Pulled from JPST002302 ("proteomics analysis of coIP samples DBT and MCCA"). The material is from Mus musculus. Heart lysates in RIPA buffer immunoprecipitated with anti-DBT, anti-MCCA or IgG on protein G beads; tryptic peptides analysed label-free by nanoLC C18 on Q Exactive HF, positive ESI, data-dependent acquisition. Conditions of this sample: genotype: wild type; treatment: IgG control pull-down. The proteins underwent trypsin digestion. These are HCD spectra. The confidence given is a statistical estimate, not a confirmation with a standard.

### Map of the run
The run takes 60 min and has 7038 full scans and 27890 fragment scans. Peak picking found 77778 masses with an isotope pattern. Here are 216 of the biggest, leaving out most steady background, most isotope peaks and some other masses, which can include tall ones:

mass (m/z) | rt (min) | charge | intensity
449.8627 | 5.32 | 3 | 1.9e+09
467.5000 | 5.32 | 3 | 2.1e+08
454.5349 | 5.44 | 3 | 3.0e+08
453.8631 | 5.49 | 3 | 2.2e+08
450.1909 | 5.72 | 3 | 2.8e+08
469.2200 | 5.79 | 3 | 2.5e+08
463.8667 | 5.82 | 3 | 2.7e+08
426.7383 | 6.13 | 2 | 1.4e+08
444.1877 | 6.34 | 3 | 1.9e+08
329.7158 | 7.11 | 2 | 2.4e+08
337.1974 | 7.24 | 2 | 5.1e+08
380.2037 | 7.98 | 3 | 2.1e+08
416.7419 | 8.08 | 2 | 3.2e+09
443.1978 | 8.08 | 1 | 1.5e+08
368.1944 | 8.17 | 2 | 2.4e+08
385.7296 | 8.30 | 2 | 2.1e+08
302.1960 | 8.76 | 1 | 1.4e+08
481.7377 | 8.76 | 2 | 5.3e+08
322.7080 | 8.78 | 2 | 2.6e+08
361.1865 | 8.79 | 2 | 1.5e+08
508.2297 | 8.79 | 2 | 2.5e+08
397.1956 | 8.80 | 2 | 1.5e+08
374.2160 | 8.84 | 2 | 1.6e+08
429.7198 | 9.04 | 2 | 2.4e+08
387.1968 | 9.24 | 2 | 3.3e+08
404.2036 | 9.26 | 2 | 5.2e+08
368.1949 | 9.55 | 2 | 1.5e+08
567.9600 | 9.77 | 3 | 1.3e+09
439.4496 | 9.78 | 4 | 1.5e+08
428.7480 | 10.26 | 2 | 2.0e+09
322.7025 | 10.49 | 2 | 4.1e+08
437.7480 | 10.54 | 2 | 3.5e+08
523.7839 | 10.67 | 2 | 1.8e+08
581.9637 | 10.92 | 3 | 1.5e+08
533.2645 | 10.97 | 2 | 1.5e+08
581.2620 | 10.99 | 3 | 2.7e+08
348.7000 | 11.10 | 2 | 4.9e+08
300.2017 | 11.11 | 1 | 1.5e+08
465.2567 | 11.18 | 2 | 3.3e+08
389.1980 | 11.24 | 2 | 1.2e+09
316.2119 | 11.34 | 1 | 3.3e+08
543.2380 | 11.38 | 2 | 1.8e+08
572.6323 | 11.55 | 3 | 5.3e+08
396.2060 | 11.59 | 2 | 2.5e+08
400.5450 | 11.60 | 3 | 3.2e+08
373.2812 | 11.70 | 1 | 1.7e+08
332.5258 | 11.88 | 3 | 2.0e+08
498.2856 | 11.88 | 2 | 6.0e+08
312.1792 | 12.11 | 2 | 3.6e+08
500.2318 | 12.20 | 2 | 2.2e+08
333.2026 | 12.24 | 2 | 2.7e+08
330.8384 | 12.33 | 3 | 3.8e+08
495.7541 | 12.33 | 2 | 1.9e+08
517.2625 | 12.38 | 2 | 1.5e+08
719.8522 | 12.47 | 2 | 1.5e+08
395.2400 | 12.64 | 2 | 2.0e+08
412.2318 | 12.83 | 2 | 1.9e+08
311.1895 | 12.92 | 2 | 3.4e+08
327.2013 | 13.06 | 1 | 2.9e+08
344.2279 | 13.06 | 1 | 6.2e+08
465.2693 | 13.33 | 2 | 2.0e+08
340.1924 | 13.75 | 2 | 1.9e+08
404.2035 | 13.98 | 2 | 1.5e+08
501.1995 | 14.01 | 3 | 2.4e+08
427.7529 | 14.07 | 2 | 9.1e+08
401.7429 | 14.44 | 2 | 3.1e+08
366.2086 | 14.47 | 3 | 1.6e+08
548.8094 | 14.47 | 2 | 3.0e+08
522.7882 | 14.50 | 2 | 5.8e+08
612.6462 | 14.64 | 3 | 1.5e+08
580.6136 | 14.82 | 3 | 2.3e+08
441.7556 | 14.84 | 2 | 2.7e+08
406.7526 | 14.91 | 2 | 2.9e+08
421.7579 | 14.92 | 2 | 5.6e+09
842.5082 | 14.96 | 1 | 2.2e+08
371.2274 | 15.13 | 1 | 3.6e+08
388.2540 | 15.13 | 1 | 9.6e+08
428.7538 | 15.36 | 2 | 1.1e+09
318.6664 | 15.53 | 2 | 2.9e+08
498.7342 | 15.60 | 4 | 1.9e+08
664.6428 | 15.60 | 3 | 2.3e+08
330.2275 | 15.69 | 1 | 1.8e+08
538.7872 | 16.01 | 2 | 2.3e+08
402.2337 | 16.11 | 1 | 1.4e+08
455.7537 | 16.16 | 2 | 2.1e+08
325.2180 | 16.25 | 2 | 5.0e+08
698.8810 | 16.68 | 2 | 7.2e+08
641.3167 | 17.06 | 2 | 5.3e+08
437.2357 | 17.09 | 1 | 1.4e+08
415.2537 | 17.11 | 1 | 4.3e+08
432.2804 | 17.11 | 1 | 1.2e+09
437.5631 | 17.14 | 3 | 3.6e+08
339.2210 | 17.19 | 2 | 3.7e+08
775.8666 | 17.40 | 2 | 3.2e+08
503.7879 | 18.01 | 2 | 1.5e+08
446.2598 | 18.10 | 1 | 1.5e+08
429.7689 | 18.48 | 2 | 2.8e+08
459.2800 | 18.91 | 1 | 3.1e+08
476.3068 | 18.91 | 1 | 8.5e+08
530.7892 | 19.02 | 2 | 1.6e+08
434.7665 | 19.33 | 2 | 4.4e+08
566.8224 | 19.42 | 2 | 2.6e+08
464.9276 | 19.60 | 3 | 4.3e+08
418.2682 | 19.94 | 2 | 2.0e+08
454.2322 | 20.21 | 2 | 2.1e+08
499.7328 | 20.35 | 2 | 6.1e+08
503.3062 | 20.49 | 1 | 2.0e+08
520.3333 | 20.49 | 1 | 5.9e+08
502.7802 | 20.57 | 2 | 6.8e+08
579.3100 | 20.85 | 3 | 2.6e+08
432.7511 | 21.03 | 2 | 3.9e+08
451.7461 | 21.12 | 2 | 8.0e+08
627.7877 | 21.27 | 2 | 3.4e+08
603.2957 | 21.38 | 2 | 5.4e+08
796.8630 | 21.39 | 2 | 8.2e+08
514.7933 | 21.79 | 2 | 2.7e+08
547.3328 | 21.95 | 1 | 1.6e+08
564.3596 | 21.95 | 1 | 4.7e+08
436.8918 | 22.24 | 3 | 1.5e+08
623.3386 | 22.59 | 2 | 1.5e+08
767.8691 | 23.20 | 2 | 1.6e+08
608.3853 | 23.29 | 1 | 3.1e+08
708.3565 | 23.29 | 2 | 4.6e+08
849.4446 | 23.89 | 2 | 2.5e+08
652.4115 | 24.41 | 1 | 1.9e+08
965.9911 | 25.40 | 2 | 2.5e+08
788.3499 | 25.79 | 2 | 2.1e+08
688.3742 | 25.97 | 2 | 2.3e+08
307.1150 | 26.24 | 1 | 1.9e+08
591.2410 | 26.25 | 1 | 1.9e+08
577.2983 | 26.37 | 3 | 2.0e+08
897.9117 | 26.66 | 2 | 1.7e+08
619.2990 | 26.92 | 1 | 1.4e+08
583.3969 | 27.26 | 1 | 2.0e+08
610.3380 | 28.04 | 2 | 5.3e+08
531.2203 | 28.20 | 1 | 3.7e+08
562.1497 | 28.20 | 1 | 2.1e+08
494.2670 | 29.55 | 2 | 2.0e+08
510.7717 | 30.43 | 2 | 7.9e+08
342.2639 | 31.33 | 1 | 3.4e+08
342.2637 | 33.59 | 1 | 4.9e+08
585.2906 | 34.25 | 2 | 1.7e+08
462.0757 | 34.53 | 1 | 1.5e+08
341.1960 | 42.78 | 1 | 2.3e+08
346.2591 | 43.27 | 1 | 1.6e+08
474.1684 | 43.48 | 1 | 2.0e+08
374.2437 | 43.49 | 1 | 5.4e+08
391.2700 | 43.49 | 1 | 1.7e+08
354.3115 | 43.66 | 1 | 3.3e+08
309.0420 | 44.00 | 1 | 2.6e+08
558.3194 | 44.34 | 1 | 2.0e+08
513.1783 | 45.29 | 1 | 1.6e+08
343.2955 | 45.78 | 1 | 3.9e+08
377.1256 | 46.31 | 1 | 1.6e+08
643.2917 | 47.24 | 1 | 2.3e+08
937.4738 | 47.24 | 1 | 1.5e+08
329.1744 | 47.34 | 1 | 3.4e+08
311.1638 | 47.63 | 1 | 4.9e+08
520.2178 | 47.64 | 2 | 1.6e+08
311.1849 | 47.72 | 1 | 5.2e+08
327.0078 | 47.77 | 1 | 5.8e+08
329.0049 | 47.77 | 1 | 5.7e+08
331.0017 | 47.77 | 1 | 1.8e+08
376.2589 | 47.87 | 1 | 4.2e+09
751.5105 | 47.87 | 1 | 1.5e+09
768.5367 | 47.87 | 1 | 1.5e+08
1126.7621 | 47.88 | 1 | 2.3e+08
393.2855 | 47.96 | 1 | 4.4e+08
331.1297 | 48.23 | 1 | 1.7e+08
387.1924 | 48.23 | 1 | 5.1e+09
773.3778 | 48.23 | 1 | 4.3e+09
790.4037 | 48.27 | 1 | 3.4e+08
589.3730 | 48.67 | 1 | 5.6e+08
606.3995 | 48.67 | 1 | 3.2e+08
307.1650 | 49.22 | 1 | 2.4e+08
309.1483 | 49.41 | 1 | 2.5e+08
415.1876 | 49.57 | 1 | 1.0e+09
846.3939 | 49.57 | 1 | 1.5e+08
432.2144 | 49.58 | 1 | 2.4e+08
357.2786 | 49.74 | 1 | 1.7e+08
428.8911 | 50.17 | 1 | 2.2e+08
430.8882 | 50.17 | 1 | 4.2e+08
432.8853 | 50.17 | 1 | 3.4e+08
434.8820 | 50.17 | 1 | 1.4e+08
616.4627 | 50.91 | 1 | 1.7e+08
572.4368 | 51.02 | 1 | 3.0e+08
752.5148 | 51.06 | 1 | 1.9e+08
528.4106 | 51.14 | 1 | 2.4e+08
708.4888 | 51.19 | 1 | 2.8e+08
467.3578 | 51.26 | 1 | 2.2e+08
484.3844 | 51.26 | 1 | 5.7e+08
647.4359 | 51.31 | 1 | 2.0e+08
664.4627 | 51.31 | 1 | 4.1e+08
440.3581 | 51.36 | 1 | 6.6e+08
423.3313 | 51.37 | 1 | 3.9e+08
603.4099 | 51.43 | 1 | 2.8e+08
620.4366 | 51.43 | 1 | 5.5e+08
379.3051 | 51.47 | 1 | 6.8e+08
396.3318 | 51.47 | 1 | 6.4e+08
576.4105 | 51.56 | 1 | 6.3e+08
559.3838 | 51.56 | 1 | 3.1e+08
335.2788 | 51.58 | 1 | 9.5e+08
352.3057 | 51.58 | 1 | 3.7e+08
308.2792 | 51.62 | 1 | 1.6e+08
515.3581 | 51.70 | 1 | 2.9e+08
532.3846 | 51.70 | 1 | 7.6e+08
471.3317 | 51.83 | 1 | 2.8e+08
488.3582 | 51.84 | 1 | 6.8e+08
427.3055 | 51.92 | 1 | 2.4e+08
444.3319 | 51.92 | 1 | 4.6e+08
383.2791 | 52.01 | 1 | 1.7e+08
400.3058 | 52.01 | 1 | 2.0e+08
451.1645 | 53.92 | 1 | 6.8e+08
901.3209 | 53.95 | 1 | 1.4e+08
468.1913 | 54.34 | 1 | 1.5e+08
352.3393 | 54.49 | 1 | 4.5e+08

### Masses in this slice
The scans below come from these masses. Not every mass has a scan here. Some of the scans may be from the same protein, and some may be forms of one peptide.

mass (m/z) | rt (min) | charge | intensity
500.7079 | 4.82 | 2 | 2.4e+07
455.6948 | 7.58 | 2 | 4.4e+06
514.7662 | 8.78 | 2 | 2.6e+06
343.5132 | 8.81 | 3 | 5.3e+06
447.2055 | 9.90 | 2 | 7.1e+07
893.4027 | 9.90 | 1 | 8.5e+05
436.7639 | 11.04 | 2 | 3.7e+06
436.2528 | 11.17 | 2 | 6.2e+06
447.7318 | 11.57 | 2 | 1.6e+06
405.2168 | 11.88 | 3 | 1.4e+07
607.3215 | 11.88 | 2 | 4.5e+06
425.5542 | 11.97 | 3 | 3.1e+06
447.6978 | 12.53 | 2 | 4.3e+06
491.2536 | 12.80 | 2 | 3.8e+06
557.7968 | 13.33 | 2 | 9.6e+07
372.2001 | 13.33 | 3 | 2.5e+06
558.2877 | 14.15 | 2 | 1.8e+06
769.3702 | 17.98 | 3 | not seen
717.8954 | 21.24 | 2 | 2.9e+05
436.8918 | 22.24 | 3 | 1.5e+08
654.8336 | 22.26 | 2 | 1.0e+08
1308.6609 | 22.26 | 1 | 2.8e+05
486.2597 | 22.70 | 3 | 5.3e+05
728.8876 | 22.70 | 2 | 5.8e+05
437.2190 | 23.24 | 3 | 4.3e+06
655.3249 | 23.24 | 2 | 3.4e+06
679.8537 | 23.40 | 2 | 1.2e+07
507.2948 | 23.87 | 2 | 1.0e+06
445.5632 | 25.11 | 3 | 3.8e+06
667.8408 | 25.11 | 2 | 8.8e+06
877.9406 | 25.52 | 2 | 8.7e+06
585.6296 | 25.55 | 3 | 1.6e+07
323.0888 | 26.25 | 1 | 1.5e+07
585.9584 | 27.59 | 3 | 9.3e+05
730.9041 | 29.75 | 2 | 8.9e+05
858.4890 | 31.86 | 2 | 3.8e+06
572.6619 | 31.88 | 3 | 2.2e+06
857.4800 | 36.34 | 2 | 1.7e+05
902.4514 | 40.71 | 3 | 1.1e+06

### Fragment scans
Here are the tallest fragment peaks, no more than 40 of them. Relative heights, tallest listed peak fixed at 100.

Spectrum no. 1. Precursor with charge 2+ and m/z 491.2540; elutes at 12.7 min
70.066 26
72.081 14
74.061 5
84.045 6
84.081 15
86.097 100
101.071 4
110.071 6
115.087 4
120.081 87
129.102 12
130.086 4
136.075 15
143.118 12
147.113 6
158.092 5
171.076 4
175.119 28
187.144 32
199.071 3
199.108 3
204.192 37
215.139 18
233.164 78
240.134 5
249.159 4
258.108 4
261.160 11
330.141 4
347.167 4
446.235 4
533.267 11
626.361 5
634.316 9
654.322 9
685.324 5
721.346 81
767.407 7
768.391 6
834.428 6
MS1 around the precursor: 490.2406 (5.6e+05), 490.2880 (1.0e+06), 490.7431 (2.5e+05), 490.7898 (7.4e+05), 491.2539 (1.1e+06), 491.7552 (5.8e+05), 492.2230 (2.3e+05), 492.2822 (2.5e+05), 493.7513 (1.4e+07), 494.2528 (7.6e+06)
Fragment ions: 175.119 [y1] | 347.167 [y3] | 446.235 [y4] | 533.267 [y5] | 634.316 [y6] | 721.346 [y7] | 834.428 [y8] | 261.160 [b2] | 158.092 [y1-NH3] | 330.141 [y3-NH3] | 233.164 [a2] | 72.081 [V immonium] | 74.061 [T immonium] | 86.097 [L/I immonium] | 120.081 [F immonium]
Top candidate: FLSTSVGDR
ID confidence: 0.99
Other candidates: none found

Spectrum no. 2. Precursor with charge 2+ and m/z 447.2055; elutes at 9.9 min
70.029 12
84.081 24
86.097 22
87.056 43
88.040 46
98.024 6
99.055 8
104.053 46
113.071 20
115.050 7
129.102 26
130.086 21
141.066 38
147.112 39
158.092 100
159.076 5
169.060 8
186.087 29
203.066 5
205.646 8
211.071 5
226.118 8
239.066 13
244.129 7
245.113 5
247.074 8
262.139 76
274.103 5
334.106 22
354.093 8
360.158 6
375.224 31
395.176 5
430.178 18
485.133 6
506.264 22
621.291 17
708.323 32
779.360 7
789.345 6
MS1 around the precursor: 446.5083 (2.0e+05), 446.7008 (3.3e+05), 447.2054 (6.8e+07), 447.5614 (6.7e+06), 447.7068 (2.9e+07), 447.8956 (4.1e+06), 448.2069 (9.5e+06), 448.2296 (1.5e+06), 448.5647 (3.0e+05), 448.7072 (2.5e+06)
Fragment ions: 147.112 [y1] | 262.139 [y2] | 375.224 [y3] | 506.264 [y4] | 621.291 [y5] | 708.323 [y6] | 779.360 [y7] | 186.087 [b2] | 129.102 [y1-H2O] | 130.086 [y1-NH3] | 244.129 [y2-H2O] | 245.113 [y2-NH3] | 169.060 [b2-NH3] | 87.056 [a1] | 158.092 [a2] | 141.066 [internal AS-H2O] | 159.076 [internal AS] | 203.066 [internal SD] | 247.074 [internal DM] | 274.103 [internal ASD] | 334.106 [internal SDM] | 360.158 [internal DMI] | 84.081 [K-NH3 immonium] | 86.097 [L/I immonium] | 88.040 [D immonium] | 104.053 [M immonium]
Top candidate: NASDMIDK
ID confidence: 0.99
Other candidates: none found

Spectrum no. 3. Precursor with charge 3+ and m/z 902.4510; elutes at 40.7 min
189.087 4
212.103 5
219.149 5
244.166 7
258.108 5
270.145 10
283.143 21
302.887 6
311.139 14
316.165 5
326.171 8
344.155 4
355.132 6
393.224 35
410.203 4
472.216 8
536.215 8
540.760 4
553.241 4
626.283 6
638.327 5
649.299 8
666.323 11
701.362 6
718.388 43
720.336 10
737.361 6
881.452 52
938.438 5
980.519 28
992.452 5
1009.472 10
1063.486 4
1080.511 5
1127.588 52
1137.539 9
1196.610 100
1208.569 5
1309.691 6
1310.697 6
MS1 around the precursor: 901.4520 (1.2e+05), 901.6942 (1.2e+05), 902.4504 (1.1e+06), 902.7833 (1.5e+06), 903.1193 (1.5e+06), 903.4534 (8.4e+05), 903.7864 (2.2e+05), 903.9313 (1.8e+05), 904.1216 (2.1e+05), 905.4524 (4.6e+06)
Fragment ions: 1137.539 [y9] | 1208.569 [y10]
Top candidate: IN[Deamidated]MPSLSPAELWRATSRWDLM[Oxidation]GR with an M+1 precursor
ID confidence: 0.50
Other candidates: INMPSLSPAELWRATSRWDLM[Oxidation]GR with an M+2 precursor (prob. 0.05)
Either deamidation, or the instrument picked a heavier isotope.

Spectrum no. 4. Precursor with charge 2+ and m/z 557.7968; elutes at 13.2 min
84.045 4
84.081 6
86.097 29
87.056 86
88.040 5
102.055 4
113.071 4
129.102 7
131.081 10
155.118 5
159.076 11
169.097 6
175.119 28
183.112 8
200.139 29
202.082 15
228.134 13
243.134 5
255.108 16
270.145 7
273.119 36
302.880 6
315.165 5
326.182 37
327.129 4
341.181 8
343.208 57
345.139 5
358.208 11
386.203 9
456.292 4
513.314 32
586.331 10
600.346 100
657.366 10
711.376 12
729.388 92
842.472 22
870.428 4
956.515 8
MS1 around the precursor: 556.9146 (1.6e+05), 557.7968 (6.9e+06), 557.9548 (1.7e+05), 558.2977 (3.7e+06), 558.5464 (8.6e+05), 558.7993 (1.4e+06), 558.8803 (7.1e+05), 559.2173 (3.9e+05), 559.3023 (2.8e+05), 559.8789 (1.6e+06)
Fragment ions: 175.119 [y1] | 343.208 [y3] | 456.292 [y4] | 513.314 [y5] | 600.346 [y6] | 729.388 [y7] | 842.472 [y8] | 956.515 [y9] | 159.076 [b2] | 273.119 [b3] | 386.203 [b4] | 326.182 [y3-NH3] | 711.376 [y7-H2O] | 255.108 [b3-H2O] | 131.081 [a2] | 358.208 [a4] | 169.097 [internal PA] | 200.139 [internal NL-CO] | 202.082 [internal SN] | 228.134 [internal NL] | 243.134 [internal LE] | 315.165 [internal SNL] | 84.045 [E-H2O immonium] | 86.097 [L/I immonium] | 87.056 [N immonium] | 102.055 [E immonium]
Top candidate: ASNLESGIPAR
ID confidence: 0.99
Other candidates: none found

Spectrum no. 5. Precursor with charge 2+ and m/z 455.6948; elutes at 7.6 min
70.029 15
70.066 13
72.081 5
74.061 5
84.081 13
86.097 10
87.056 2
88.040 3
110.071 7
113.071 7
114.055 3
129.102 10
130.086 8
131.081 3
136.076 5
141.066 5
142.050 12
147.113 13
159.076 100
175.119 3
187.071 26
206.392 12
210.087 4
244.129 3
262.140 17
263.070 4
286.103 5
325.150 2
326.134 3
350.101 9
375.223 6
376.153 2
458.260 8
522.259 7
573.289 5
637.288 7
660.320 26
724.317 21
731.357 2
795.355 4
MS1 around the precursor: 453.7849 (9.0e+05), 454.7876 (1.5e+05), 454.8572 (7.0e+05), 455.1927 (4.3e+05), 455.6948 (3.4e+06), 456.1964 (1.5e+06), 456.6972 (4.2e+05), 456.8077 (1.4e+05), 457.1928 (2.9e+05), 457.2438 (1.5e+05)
Relative to scan 2, this peptide measures about 16.98 Da heavier. Shared peaks include that scan's y1, y2 and y3.
Fragment ions: 147.113 [y1] | 262.140 [y2] | 375.223 [y3] | 522.259 [y4] | 637.288 [y5] | 724.317 [y6] | 795.355 [y7] | 187.071 [b2] | 129.102 [y1-H2O] | 130.086 [y1-NH3] | 244.129 [y2-H2O] | 458.260 [y4-CH4SO] | 573.289 [y5-CH4SO] | 660.320 [y6-CH4SO] | 731.357 [y7-CH4SO] | 88.040 [a1] | 159.076 [a2] | 263.070 [internal DM[Oxidation]] | 350.101 [internal SDM[Oxidation]] | 376.153 [internal DM[Oxidation]I] | 84.081 [K-NH3 immonium] | 86.097 [L/I immonium]
Top candidate: N[Deamidated]ASDM[Oxidation]IDK
ID confidence: 0.99
Other candidates: none found

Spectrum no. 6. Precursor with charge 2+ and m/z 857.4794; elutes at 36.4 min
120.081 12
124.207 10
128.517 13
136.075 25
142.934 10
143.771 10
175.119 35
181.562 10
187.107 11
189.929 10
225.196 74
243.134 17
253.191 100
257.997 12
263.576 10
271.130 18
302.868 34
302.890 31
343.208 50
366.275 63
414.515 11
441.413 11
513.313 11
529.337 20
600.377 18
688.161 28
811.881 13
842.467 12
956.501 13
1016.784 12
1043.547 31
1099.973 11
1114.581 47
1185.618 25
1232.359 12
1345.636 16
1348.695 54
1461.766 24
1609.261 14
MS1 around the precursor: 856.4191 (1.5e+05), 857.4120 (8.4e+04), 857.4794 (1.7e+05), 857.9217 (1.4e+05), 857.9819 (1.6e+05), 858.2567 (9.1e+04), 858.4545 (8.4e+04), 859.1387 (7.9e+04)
Compared with scan 4, this peptide measures about 599.37 Da heavier. Recurring here: scan 4's y1, y3, y5 and y8.
Fragment ions: 175.119 [y1] | 343.208 [y3] | 513.313 [y5] | 842.467 [y8] | 1043.547 [y10] | 1114.581 [y11] | 1185.618 [y12] | 1348.695 [y13] | 1461.766 [y14] | 253.191 [b2] | 366.275 [b3] | 529.337 [b4] | 600.377 [b5] | 225.196 [a2] | 243.134 [internal LE] | 136.075 [Y immonium]
Top candidate: [Delta:H(2)C(2)]-LLIYAASNLESGIPAR
ID confidence: 0.85
Other candidates: none found

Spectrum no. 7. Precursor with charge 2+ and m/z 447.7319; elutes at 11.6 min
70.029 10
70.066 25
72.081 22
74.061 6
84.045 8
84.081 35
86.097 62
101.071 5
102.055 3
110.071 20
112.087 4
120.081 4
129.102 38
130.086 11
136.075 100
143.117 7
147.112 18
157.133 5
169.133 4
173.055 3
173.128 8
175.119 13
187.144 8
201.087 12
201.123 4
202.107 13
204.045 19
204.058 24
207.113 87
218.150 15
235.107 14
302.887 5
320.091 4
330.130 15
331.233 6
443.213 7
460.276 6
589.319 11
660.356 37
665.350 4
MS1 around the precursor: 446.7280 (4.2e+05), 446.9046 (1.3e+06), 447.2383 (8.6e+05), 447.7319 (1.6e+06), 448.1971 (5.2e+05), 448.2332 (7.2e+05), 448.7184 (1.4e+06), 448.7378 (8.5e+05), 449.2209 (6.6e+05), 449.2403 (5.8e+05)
Fragment ions: 147.112 [y1] | 218.150 [y2] | 331.233 [y3] | 460.276 [y4] | 589.319 [y5] | 660.356 [y6] | 235.107 [b2] | 129.102 [y1-H2O] | 130.086 [y1-NH3] | 201.123 [y2-NH3] | 207.113 [a2] | 201.087 [internal AE] | 330.130 [internal AEE] | 443.213 [internal AEEL] | 84.045 [E-H2O immonium] | 84.081 [K-NH3 immonium] | 86.097 [L/I immonium] | 102.055 [E immonium] | 136.075 [Y immonium]
Top candidate: AYAEELAK
ID confidence: 0.99
Other candidates: none found

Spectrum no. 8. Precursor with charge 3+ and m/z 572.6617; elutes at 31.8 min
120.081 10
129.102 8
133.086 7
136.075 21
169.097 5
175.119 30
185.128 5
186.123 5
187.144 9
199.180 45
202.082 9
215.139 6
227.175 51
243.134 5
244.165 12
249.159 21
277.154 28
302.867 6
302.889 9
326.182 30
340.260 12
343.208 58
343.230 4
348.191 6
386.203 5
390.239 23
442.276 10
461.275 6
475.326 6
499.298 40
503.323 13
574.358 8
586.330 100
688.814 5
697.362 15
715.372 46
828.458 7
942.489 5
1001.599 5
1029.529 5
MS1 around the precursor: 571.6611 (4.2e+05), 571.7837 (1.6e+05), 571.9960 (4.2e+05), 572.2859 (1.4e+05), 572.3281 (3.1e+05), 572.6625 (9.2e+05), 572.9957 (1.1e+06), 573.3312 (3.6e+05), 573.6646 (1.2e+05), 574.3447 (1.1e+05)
Fragment ions: 175.119 [y1] | 343.208 [y3] | 442.276 [y4] | 499.298 [y5] | 586.330 [y6] | 715.372 [y7] | 828.458 [y8] | 1029.529 [y10] | 227.175 [b2] | 340.260 [b3] | 503.323 [b4] | 1001.599 [b9] | 326.182 [y3-NH3] | 697.362 [y7-H2O] | 199.180 [a2] | 475.326 [a4] | 169.097 [internal PA] | 185.128 [internal LA] | 202.082 [internal SN] | 215.139 [internal LE-CO] | 243.134 [internal LE] | 249.159 [internal IY-CO] | 277.154 [internal IY] | 348.191 [internal YLA] | 386.203 [internal LASN] | 390.239 [internal LIY] | 461.275 [internal IYLA] | 136.075 [Y immonium]
Top candidate: LLIYLASNLESGVPAR
ID confidence: 0.99
Other candidates: none found

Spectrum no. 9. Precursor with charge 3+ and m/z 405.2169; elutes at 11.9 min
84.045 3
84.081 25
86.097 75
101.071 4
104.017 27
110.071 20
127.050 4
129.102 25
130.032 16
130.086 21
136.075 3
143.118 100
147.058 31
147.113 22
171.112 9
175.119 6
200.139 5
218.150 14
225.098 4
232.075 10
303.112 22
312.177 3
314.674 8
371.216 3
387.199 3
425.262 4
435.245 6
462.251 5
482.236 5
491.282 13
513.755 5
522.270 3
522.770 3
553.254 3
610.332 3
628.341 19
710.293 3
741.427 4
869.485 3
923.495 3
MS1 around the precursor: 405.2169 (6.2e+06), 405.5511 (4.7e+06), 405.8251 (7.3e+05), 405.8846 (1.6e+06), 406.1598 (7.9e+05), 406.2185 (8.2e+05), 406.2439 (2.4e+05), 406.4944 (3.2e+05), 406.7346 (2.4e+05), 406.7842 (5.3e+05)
Fragment ions: 147.113 [y1] | 218.150 [y2] | 491.282 [y5] | 628.341 [y6] | 314.674 [y6++] | 741.427 [y7] | 371.216 [y7++] | 869.485 [y9] | 435.245 [y9++] | 522.270 [y10++] | 171.112 [b2] | 129.102 [y1-H2O] | 130.086 [y1-NH3] | 200.139 [y2-H2O] | 610.332 [y6-H2O] | 513.755 [y10-NH3++] | 143.118 [a2] | 225.098 [internal HS] | 232.075 [internal C[Propionamide]G] | 303.112 [internal C[Propionamide]GA] | 84.081 [K-NH3 immonium] | 86.097 [L/I immonium] | 110.071 [H immonium] | 522.770 [y10++ 13C]
Top candidate: GLC[Propionamide]GAIHSSVAK
ID confidence: 0.90
Other candidates: none found

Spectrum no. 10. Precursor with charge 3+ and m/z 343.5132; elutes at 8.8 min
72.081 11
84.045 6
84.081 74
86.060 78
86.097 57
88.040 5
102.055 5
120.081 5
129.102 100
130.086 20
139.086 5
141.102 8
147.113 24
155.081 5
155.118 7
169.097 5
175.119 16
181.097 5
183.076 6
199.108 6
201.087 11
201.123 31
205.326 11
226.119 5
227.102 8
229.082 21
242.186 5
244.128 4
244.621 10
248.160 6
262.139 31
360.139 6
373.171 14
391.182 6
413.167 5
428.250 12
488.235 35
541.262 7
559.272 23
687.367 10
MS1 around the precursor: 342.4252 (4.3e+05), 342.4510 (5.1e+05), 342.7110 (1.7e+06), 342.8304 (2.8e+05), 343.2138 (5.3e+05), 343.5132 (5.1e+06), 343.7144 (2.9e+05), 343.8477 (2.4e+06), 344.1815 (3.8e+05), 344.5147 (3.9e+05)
Fragment ions: 147.113 [y1] | 262.139 [y2] | 391.182 [y3] | 488.235 [y4] | 244.621 [y4++] | 559.272 [y5] | 687.367 [y6] | 229.082 [b2] | 129.102 [y1-H2O] | 130.086 [y1-NH3] | 244.128 [y2-H2O] | 373.171 [y3-H2O] | 541.262 [y5-H2O] | 86.060 [a1] | 201.087 [a2] | 141.102 [internal AP-CO] | 169.097 [internal AP] | 199.108 [internal PE-CO] | 227.102 [internal PE] | 242.186 [internal IK] | 413.167 [internal APED] | 428.250 [internal DIKA] | 84.045 [E-H2O immonium] | 84.081 [K-NH3 immonium] | 86.097 [L/I immonium] | 88.040 [D immonium] | 102.055 [E immonium]
Top candidate: [Acetyl]-ADIKAPEDK
ID confidence: 0.85
Other candidates: none found

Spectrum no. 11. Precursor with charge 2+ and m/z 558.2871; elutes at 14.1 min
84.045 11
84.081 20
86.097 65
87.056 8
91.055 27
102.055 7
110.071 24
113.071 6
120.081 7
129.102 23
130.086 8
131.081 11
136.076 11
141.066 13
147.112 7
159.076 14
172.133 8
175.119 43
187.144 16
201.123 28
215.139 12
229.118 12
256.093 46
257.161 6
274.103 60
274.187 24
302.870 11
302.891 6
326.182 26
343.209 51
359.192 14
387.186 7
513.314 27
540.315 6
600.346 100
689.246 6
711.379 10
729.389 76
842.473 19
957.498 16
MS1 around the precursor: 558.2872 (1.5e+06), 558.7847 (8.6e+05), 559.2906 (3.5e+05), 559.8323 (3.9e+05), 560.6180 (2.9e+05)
Compared with scan 4, this peptide measures about 0.98 Da heavier. The peaks in common include that scan's b2, y1, y3, y5, y6, y7 and y8. Moved by the same mass: that scan's b3 to 274.103, b4 to 387.186, y9 to 957.498.
Fragment ions: 175.119 [y1] | 343.209 [y3] | 513.314 [y5] | 257.161 [y5++] | 600.346 [y6] | 729.389 [y7] | 842.473 [y8] | 957.498 [y9] | 159.076 [b2] | 274.103 [b3] | 387.186 [b4] | 326.182 [y3-NH3] | 711.379 [y7-H2O] | 141.066 [b2-H2O] | 256.093 [b3-H2O] | 131.081 [a2] | 359.192 [a4] | 201.123 [internal N[Deamidated]L-CO] | 229.118 [internal N[Deamidated]L] | 84.045 [E-H2O immonium] | 86.097 [L/I immonium] | 102.055 [E immonium]
Top candidate: ASN[Deamidated]LESGIPAR
ID confidence: 0.99
Other candidates: none found

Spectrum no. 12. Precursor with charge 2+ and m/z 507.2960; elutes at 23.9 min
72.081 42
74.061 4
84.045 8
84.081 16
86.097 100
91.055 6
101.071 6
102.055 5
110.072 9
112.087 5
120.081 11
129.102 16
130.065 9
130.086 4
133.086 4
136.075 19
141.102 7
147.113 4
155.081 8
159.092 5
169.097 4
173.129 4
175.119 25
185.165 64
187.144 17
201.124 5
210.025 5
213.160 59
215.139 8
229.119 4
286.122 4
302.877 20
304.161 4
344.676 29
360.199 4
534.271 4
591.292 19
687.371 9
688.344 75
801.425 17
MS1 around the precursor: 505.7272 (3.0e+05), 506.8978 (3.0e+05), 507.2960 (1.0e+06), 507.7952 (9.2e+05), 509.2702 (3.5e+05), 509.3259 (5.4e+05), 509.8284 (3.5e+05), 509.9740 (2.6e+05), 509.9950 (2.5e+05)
Fragment ions: 175.119 [y1] | 304.161 [y2] | 534.271 [y4] | 591.292 [y5] | 688.344 [y6] | 344.676 [y6++] | 801.425 [y7] | 213.160 [b2] | 185.165 [a2] | 155.081 [internal PG] | 201.124 [internal VE-CO] | 229.119 [internal VE] | 286.122 [internal PGM] | 72.081 [V immonium] | 84.045 [E-H2O immonium] | 86.097 [L/I immonium] | 102.055 [E immonium] | 112.087 [R-NH3 immonium]
Top candidate: LVLPGMVER
ID confidence: 0.45
Other candidates: IVLPGMVER (prob. 0.45)
Leucine and isoleucine cannot be told apart here.

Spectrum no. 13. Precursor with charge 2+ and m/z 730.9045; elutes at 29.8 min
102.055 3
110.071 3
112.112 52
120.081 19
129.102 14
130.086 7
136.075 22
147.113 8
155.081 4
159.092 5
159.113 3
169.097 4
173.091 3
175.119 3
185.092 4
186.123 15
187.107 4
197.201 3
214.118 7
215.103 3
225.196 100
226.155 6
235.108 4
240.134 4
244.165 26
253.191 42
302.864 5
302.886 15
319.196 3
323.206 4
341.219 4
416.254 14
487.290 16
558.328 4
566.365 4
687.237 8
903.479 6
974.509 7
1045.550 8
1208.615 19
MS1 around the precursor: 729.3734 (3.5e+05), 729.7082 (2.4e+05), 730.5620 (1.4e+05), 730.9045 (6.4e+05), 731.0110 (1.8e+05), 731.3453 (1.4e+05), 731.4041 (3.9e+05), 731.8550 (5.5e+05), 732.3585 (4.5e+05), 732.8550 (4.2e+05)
Fragment ions: 147.113 [y1] | 244.165 [y2] | 903.479 [y9] | 1045.550 [y11] | 1208.615 [y12] | 253.191 [b2] | 416.254 [b3] | 487.290 [b4] | 558.328 [b5] | 974.509 [b9] | 129.102 [y1-H2O] | 130.086 [y1-NH3] | 226.155 [y2-H2O] | 112.112 [a1] | 225.196 [a2] | 235.108 [internal YA] | 136.075 [Y immonium]
Top candidate: [Delta:H(2)C(2)]-LIYAASTLDSGVPK
ID confidence: 0.85
Other candidates: none found

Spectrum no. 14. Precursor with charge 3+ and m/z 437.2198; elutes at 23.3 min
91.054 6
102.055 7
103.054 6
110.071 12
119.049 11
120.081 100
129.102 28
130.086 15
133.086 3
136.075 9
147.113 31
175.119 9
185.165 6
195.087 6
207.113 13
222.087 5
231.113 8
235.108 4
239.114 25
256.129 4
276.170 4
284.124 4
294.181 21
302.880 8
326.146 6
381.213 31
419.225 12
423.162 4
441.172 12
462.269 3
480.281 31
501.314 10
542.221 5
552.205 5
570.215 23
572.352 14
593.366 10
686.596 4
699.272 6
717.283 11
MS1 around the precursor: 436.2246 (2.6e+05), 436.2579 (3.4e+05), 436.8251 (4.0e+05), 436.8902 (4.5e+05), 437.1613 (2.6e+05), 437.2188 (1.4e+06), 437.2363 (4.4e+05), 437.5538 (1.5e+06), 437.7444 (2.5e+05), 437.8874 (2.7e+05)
Fragment ions: 147.113 [y1] | 294.181 [y2] | 381.213 [y3] | 480.281 [y4] | 593.366 [y5] | 239.114 [b2] | 326.146 [b3] | 441.172 [b4] | 570.215 [b5] | 717.283 [b6] | 129.102 [y1-H2O] | 130.086 [y1-NH3] | 276.170 [y2-H2O] | 462.269 [y4-H2O] | 423.162 [b4-H2O] | 552.205 [b5-H2O] | 699.272 [b6-H2O] | 542.221 [a5] | 207.113 [internal SF-CO] | 235.108 [internal SF] | 110.071 [H immonium] | 120.081 [F immonium]
Top candidate: THSDQ[Deamidated]FLVSFK
ID confidence: 0.99
Other candidates: none found

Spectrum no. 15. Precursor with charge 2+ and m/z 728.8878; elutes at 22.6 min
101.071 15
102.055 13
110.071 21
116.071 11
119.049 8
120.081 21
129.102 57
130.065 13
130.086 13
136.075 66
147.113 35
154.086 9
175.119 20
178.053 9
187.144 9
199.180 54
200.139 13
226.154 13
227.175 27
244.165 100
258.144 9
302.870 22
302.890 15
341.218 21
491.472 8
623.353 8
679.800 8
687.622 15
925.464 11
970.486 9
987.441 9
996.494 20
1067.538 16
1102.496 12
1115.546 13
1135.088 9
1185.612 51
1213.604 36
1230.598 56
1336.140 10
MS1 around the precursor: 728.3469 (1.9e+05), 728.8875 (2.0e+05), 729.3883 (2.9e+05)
Compared with scan 13, the neutral mass is about 4.03 Da lighter. Recurring here: scan 13's y1 and y2. Shifted by that mass: scan 13's b9 to 970.486.
Fragment ions: 147.113 [y1] | 244.165 [y2] | 925.464 [y9] | 996.494 [y10] | 1067.538 [y11] | 1230.598 [y12] | 227.175 [b2] | 970.486 [b9] | 1213.604 [b12] | 129.102 [y1-H2O] | 130.086 [y1-NH3] | 226.154 [y2-H2O] | 199.180 [a2] | 1185.612 [a12] | 136.075 [Y immonium]
Top candidate: LIYAASTLDSGVPK, carrying a sodium ion in place of a proton (+21.982 Da) at an undetermined site
ID confidence: 0.90
Other candidates: none found

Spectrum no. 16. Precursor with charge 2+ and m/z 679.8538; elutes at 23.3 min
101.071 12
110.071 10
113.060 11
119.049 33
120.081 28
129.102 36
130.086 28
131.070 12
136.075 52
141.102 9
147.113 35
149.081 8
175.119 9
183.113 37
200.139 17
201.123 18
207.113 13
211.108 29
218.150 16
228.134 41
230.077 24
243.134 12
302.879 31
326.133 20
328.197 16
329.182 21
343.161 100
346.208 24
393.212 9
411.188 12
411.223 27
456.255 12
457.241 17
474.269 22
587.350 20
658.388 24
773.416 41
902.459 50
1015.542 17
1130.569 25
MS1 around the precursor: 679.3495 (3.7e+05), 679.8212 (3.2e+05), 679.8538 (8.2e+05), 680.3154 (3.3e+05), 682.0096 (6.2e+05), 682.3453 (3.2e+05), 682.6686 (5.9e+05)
Fragment ions: 147.113 [y1] | 218.150 [y2] | 346.208 [y3] | 474.269 [y4] | 587.350 [y5] | 658.388 [y6] | 773.416 [y7] | 902.459 [y8] | 1015.542 [y9] | 1130.569 [y10] | 228.134 [b2] | 343.161 [b3] | 129.102 [y1-H2O] | 130.086 [y1-NH3] | 201.123 [y2-NH3] | 328.197 [y3-H2O] | 329.182 [y3-NH3] | 456.255 [y4-H2O] | 457.241 [y4-NH3] | 211.108 [b2-NH3] | 326.133 [b3-NH3] | 200.139 [a2] | 230.077 [internal ND] | 243.134 [internal LE] | 101.071 [Q immonium]
Top candidate: LNDLEDALQQAK with an M+1 precursor
ID confidence: 0.90
Other candidates: none found

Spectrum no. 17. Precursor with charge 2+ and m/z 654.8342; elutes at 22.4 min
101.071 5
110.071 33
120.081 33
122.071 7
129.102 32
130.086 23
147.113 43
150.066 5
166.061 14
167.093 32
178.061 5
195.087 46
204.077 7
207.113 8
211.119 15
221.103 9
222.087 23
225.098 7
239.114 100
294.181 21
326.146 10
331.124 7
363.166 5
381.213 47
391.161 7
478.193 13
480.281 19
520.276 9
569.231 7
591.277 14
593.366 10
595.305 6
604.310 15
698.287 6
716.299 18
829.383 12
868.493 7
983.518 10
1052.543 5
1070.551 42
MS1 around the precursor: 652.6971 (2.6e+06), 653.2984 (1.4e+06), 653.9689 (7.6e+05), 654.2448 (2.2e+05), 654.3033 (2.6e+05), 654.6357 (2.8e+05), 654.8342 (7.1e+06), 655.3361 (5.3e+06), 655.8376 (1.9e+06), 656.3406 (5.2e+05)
Against scan 14, the neutral mass is about 0.98 Da lighter. The peaks in common include scan 14's b2, b3, y1, y2, y3, y4 and y5. Shifted by that mass: that scan's b5 to 569.231, b6 to 716.299.
Fragment ions: 147.113 [y1] | 294.181 [y2] | 381.213 [y3] | 480.281 [y4] | 593.366 [y5] | 868.493 [y7] | 983.518 [y8] | 1070.551 [y9] | 604.310 [y10++] | 239.114 [b2] | 326.146 [b3] | 569.231 [b5] | 716.299 [b6] | 829.383 [b7] | 129.102 [y1-H2O] | 130.086 [y1-NH3] | 1052.543 [y9-H2O] | 595.305 [y10-H2O++] | 221.103 [b2-H2O] | 698.287 [b6-H2O] | 211.119 [a2] | 225.098 [internal HS] | 331.124 [internal SDQ] | 391.161 [internal DQF] | 478.193 [internal SDQF] | 101.071 [Q immonium] | 110.071 [H immonium] | 120.081 [F immonium]
Top candidate: THSDQFLVSFK
ID confidence: 0.99
Other candidates: none found

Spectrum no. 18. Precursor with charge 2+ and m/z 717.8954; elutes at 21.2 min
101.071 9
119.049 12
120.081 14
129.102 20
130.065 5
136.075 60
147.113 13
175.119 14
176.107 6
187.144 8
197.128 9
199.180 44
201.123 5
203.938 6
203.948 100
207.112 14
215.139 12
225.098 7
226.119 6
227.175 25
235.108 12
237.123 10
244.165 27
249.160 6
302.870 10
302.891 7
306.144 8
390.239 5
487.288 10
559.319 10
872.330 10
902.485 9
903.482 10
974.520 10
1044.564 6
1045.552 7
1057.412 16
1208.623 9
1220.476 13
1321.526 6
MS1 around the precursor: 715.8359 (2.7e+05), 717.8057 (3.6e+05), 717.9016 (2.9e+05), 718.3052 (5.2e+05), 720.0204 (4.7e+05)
Relative to scan 15, this peptide measures about 21.98 Da lighter. Recurring here: that scan's b2, y1 and y2. Moved by the same mass: scan 15's y9 to 903.482, y10 to 974.520, y11 to 1045.552, y12 to 1208.623.
Fragment ions: 147.113 [y1] | 244.165 [y2] | 487.288 [y5] | 903.482 [y9] | 974.520 [y10] | 1045.552 [y11] | 1208.623 [y12] | 227.175 [b2] | 390.239 [b3] | 129.102 [y1-H2O] | 199.180 [a2] | 306.144 [internal YAA] | 136.075 [Y immonium]
Top candidate: LIYAASTLDSGVPK
ID confidence: 0.99
Other candidates: none found

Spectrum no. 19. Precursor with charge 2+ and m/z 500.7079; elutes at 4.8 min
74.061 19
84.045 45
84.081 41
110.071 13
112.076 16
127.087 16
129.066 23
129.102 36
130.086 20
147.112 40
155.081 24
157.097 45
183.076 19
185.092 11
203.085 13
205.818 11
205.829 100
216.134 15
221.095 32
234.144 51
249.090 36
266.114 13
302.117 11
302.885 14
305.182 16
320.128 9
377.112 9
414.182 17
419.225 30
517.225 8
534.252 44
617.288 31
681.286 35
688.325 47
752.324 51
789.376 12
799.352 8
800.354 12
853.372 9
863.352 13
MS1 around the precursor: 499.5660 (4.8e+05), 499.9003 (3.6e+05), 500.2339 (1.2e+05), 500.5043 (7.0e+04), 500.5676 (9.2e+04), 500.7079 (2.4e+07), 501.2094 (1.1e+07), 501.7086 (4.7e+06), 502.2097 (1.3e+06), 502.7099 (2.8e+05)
Fragment ions: 147.112 [y1] | 234.144 [y2] | 305.182 [y3] | 419.225 [y4] | 534.252 [y5] | 681.286 [y6] | 752.324 [y7] | 853.372 [y8] | 249.090 [b2] | 320.128 [b3] | 129.102 [y1-H2O] | 130.086 [y1-NH3] | 216.134 [y2-H2O] | 517.225 [y5-NH3] | 617.288 [y6-CH4SO] | 688.325 [y7-CH4SO] | 789.376 [y8-CH4SO] | 185.092 [b2-CH4SO] | 302.117 [b3-H2O] | 221.095 [a2] | 377.112 [internal M[Oxidation]DN] | 74.061 [T immonium] | 84.081 [K-NH3 immonium]
Top candidate: M[Oxidation]TAM[Oxidation]DNASK
ID confidence: 0.99
Other candidates: none found

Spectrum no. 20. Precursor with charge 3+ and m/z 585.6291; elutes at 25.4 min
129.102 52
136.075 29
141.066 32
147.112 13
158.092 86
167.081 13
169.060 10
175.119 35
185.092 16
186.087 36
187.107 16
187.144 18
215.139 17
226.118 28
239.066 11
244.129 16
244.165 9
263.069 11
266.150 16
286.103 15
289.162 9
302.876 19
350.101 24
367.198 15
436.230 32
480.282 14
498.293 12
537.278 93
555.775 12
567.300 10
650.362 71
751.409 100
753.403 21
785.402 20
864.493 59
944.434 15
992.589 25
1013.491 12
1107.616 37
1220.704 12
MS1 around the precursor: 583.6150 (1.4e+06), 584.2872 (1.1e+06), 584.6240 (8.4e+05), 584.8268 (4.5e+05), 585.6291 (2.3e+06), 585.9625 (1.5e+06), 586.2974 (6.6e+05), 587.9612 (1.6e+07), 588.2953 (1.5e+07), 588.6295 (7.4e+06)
Fragment ions: 175.119 [y1] | 289.162 [y2] | 436.230 [y3] | 537.278 [y4] | 650.362 [y5] | 751.409 [y6] | 864.493 [y7] | 992.589 [y8] | 1107.616 [y9] | 1220.704 [y10] | 785.402 [y13++] | 186.087 [b2] | 753.403 [y13-CH4SO++] | 169.060 [b2-NH3] | 158.092 [a2] | 187.144 [internal LT-CO] | 215.139 [internal LT] | 244.129 [internal DK] | 263.069 [internal DM[Oxidation]] | 350.101 [internal SDM[Oxidation]]
Top candidate: NASDM[Oxidation]IDKLTLTFNR
ID confidence: 0.99
Other candidates: none found

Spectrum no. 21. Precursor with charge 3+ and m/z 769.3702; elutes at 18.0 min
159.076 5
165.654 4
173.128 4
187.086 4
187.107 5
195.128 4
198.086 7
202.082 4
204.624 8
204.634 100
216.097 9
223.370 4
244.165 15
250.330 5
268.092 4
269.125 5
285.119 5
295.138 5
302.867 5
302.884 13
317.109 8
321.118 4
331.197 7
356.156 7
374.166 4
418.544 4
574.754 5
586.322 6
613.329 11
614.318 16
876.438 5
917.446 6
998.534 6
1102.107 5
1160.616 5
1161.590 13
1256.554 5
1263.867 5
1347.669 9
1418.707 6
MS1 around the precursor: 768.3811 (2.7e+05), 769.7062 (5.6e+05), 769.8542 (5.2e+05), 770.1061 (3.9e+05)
Fragment ions: 244.165 [y2] | 331.197 [y3] | 614.318 [y6] | 998.534 [y9] | 1161.590 [y10] | 1347.669 [y11] | 1418.707 [y12] | 917.446 [y16++] | 159.076 [b2] | 374.166 [b4] | 269.125 [b3-H2O] | 356.156 [b4-H2O] | 317.109 [internal SND]
Top candidate: ASQSVSNDVAWYQQKPGQ[Deamidated]SPK
ID confidence: 0.40
Other candidates: ASQSVSNDVAWYQ[Deamidated]QKPGQSPK (prob. 0.30); ASQSVSNDVAWYQQ[Deamidated]KPGQSPK (prob. 0.25)
The fragments leave the site open.

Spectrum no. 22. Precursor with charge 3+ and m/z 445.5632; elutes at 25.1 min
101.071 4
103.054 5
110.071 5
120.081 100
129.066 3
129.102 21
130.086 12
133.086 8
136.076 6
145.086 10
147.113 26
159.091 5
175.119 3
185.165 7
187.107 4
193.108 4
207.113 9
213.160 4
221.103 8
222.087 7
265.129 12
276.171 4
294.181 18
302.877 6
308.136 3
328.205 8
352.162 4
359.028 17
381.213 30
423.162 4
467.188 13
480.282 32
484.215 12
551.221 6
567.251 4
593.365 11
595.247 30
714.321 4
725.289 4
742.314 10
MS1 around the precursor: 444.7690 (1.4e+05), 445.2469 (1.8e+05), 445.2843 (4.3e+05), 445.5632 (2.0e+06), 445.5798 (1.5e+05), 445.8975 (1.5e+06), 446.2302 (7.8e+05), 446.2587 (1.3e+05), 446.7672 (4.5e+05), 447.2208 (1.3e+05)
Compared with scan 17, this peptide measures about 26.01 Da heavier. Recurring here: that scan's y1, y2, y3, y4 and y5. Moved by the same mass: that scan's b2 to 265.129, b3 to 352.162, b5 to 595.247, b6 to 742.314.
Fragment ions: 147.113 [y1] | 294.181 [y2] | 381.213 [y3] | 480.282 [y4] | 593.365 [y5] | 265.129 [b2] | 352.162 [b3] | 467.188 [b4] | 595.247 [b5] | 742.314 [b6] | 129.102 [y1-H2O] | 130.086 [y1-NH3] | 276.171 [y2-H2O] | 725.289 [b6-NH3] | 567.251 [a5] | 714.321 [a6] | 185.165 [internal LV-CO] | 187.107 [internal VS] | 213.160 [internal LV] | 101.071 [Q immonium] | 110.071 [H immonium] | 120.081 [F immonium]
Top candidate: [Delta:H(2)C(2)]-THSDQFLVSFK
ID confidence: 0.85
Other candidates: none found

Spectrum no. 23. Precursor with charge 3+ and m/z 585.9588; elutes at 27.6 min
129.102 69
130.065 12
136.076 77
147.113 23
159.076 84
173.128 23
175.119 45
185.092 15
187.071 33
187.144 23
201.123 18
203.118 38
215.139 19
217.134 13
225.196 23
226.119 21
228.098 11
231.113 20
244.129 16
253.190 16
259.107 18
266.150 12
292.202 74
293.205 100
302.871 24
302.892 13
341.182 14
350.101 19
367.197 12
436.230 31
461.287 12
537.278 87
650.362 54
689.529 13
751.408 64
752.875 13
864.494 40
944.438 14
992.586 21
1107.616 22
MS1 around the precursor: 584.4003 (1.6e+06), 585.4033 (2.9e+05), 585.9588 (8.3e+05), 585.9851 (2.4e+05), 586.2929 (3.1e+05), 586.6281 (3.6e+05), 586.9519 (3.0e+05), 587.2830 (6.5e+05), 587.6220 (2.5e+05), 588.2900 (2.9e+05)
Relative to scan 20, the neutral mass is about 0.99 Da heavier. The peaks in common include scan 20's y1, y3, y4, y5, y6, y7, y8 and y9. Moved by the same mass: that scan's b2 to 187.071.
Fragment ions: 175.119 [y1] | 436.230 [y3] | 537.278 [y4] | 650.362 [y5] | 751.408 [y6] | 864.494 [y7] | 992.586 [y8] | 1107.616 [y9] | 187.071 [b2] | 159.076 [a2] | 350.101 [internal SDM[Oxidation]]
Top candidate: N[Deamidated]ASDM[Oxidation]IDKLTLTFNR
ID confidence: 0.95
Other candidates: none found

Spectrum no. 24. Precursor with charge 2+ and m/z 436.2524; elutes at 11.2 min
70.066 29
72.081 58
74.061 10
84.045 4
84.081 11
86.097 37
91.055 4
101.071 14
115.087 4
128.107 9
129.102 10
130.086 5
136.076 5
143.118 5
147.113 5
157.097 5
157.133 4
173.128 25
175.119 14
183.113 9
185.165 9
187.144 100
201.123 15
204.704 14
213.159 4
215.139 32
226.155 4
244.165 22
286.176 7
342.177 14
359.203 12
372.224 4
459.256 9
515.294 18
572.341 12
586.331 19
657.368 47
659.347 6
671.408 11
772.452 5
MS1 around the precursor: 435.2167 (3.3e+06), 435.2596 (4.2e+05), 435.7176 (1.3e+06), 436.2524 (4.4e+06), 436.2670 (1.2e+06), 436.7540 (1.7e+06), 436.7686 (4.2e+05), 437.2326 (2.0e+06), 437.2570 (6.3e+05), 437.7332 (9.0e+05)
Fragment ions: 175.119 [y1] | 359.203 [y3] | 515.294 [y5] | 586.331 [y6] | 657.368 [y7] | 215.139 [b2] | 286.176 [b3] | 342.177 [y3-NH3] | 74.061 [a1] | 187.144 [a2] | 129.102 [internal GV-CO] | 157.097 [internal GV] | 70.066 [P immonium] | 72.081 [V immonium] | 86.097 [L/I immonium]
Top candidate: TLAAGVPSR
ID confidence: 0.75
Other candidates: none found

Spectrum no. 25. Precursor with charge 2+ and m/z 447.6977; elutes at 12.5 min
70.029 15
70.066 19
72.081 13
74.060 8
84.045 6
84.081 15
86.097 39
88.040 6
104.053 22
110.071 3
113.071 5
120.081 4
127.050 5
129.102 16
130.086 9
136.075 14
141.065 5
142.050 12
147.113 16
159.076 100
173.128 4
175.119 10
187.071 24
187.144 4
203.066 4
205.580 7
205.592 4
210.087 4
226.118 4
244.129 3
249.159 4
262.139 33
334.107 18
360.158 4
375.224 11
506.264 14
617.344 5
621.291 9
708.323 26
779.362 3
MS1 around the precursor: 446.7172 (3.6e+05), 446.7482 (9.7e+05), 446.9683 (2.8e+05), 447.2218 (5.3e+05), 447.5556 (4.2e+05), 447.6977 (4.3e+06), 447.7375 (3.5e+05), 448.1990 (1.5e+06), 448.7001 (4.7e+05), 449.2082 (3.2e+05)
Relative to scan 2, this peptide measures about 0.98 Da heavier. Recurring here: that scan's y1, y2, y3, y4, y5, y6 and y7. Moved by the same mass: scan 2's b2 to 187.071.
Fragment ions: 147.113 [y1] | 262.139 [y2] | 375.224 [y3] | 506.264 [y4] | 621.291 [y5] | 708.323 [y6] | 779.362 [y7] | 187.071 [b2] | 129.102 [y1-H2O] | 130.086 [y1-NH3] | 244.129 [y2-H2O] | 88.040 [a1] | 159.076 [a2] | 203.066 [internal SD] | 334.107 [internal SDM] | 360.158 [internal DMI] | 84.081 [K-NH3 immonium] | 86.097 [L/I immonium] | 104.053 [M immonium]
Top candidate: N[Deamidated]ASDMIDK
ID confidence: 0.99
Other candidates: none found

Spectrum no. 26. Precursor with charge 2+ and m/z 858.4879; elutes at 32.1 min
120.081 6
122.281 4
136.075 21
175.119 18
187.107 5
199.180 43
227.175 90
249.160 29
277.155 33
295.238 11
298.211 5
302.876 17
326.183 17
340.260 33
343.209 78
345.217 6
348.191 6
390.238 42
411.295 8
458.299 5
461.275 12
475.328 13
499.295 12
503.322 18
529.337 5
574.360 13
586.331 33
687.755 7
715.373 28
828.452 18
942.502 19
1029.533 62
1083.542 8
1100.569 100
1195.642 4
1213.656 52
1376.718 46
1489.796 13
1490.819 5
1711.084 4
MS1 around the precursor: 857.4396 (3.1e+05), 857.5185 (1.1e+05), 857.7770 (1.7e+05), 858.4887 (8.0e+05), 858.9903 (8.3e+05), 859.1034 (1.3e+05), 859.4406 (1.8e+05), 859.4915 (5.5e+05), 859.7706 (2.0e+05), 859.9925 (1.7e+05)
Same neutral mass as scan 8, at another charge and at about the same time. Recurring here: scan 8's b4, y1, y3, y5, y6, y7, y8 and y10.
Fragment ions: 175.119 [y1] | 343.209 [y3] | 499.295 [y5] | 586.331 [y6] | 715.373 [y7] | 828.452 [y8] | 942.502 [y9] | 1029.533 [y10] | 1100.569 [y11] | 1213.656 [y12] | 1376.718 [y13] | 1489.796 [y14] | 227.175 [b2] | 340.260 [b3] | 503.322 [b4] | 326.183 [y3-NH3] | 1083.542 [y11-NH3] | 1195.642 [y12-H2O] | 199.180 [a2] | 475.328 [a4] | 249.160 [internal IY-CO] | 277.155 [internal IY] | 348.191 [internal YLA] | 390.238 [internal LIY] | 461.275 [internal IYLA] | 136.075 [Y immonium]
Top candidate: LLIYLASNLESGVPAR
ID confidence: 0.99
Other candidates: none found

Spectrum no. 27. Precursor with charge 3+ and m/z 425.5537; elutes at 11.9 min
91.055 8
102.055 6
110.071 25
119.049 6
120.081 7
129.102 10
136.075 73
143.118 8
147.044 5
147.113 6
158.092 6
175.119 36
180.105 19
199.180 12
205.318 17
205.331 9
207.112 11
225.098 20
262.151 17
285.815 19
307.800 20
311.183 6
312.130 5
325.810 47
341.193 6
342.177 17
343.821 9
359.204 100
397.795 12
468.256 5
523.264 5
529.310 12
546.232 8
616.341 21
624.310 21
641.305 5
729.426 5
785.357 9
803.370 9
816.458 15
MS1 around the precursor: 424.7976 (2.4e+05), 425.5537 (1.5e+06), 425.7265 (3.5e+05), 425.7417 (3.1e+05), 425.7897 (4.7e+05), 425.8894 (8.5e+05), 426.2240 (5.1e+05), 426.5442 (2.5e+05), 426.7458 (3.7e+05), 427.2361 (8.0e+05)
Fragment ions: 175.119 [y1] | 262.151 [y2] | 359.204 [y3] | 180.105 [y3++] | 529.310 [y5] | 616.341 [y6] | 729.426 [y7] | 816.458 [y8] | 546.232 [b5] | 803.370 [b8] | 158.092 [y1-NH3] | 341.193 [y3-H2O] | 342.177 [y3-NH3] | 468.256 [y9-H2O++] | 641.305 [b6-H2O] | 785.357 [b8-H2O] | 207.112 [a2] | 225.098 [internal SH] | 312.130 [internal SHS] | 110.071 [H immonium] | 136.075 [Y immonium]
Top candidate: YASHSISGIPSR
ID confidence: 0.75
Other candidates: none found

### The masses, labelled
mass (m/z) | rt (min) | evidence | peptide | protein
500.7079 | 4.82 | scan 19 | M[Oxidation]TAM[Oxidation]DNASK | Atp5f1c
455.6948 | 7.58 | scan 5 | N[Deamidated]ASDM[Oxidation]IDK | Atp5f1c
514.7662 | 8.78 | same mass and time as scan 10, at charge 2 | [Acetyl]-ADIKAPEDK | Atp5f1c
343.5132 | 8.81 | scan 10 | [Acetyl]-ADIKAPEDK | Atp5f1c
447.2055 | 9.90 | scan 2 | NASDMIDK | Atp5f1c
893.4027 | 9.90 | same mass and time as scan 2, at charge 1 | NASDMIDK | Atp5f1c
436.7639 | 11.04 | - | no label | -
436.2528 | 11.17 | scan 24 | TLAAGVPSR (uncertain) | -
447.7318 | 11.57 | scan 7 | AYAEELAK | Hsd17b12
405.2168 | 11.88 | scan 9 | GLC[Propionamide]GAIHSSVAK | Atp5f1c
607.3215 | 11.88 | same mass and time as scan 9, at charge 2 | GLC[Propionamide]GAIHSSVAK | Atp5f1c
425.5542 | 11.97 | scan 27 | YASHSISGIPSR (uncertain) | -
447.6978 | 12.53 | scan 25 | N[Deamidated]ASDMIDK | Atp5f1c
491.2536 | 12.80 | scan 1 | FLSTSVGDR | Ig kappa chain V region Mem5 (P84750)
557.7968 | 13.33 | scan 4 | ASNLESGIPAR | Anti-lox-1 15C4 light chain (A0A097PUG4)
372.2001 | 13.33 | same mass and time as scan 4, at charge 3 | ASNLESGIPAR | Anti-lox-1 15C4 light chain (A0A097PUG4)
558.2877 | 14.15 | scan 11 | ASN[Deamidated]LESGIPAR | Anti-lox-1 15C4 light chain (A0A097PUG4)
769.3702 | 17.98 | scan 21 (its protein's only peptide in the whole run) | ASQSVSNDVAWYQQKPGQ[Deamidated]SPK (site uncertain) | Anti-myosin immunoglobulin light chain variable region (Q9JL74) (rests on one peptide)
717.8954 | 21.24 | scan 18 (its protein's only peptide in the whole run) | LIYAASTLDSGVPK | Igkv9-124 (rests on one peptide)
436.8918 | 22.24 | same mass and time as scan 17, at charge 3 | THSDQFLVSFK | Atp5f1c
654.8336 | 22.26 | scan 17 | THSDQFLVSFK | Atp5f1c
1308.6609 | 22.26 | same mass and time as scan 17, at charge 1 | THSDQFLVSFK | Atp5f1c
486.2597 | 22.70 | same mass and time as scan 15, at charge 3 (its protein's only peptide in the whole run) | LIYAASTLDSGVPK with a sodium ion in place of a proton (+21.982 Da); the site is not settled | Igkv9-124 (rests on one peptide)
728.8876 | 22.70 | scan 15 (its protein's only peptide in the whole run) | LIYAASTLDSGVPK with a sodium ion in place of a proton (+21.982 Da); the site is not settled | Igkv9-124 (rests on one peptide)
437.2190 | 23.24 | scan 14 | THSDQ[Deamidated]FLVSFK | Atp5f1c
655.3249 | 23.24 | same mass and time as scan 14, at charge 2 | THSDQ[Deamidated]FLVSFK | Atp5f1c
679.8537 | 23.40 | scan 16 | LNDLEDALQQAK with an M+1 precursor | KRT1 of Homo sapiens (or a close relative), a contaminant
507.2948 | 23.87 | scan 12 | LVLPGMVER (I or L uncertain) | Hsd17b12 (or a close relative)
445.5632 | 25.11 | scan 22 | [Delta:H(2)C(2)]-THSDQFLVSFK | Atp5f1c
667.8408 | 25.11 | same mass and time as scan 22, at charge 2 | [Delta:H(2)C(2)]-THSDQFLVSFK | Atp5f1c
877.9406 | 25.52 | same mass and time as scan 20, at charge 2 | NASDM[Oxidation]IDKLTLTFNR | Atp5f1c
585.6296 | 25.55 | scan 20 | NASDM[Oxidation]IDKLTLTFNR | Atp5f1c
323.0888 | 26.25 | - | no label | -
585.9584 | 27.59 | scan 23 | N[Deamidated]ASDM[Oxidation]IDKLTLTFNR | Atp5f1c
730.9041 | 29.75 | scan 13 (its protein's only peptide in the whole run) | [Delta:H(2)C(2)]-LIYAASTLDSGVPK | Igkv9-124 (rests on one peptide)
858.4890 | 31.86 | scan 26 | LLIYLASNLESGVPAR | Ig kappa chain V-III region PC 6684 (P01670)
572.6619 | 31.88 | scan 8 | LLIYLASNLESGVPAR | Ig kappa chain V-III region PC 6684 (P01670)
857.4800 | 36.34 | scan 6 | [Delta:H(2)C(2)]-LLIYAASNLESGIPAR | Anti-lox-1 15C4 light chain (A0A097PUG4)
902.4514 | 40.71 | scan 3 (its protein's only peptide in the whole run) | IN[Deamidated]MPSLSPAELWRATSRWDLM[Oxidation]GR with an M+1 precursor (only a guess) | Pars2, if the peptide is right (rests on one peptide)

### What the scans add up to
- Scans 2, 5, 9, 10, 14, 17, 19, 20, 22, 23 and 25: 6 peptides of ATP synthase F(1) complex subunit gamma, mitochondrial (Atp5f1c, Q91VR2). These scans cover residues 80-88, 101-112, 144-154 and 254-277 of its 298 residues.
- Scans 4, 6 and 11: 2 peptides of Anti-lox-1 15C4 light chain (A0A097PUG4). These scans cover residues 70-85 of its 238 residues.
- Scans 7 and 12: 2 peptides of Very-long-chain 3-oxoacyl-CoA reductase (Hsd17b12, O70503). These scans cover residues 65-72 and 171-179 of its 312 residues. 1 of the peptides could also come from a close relative.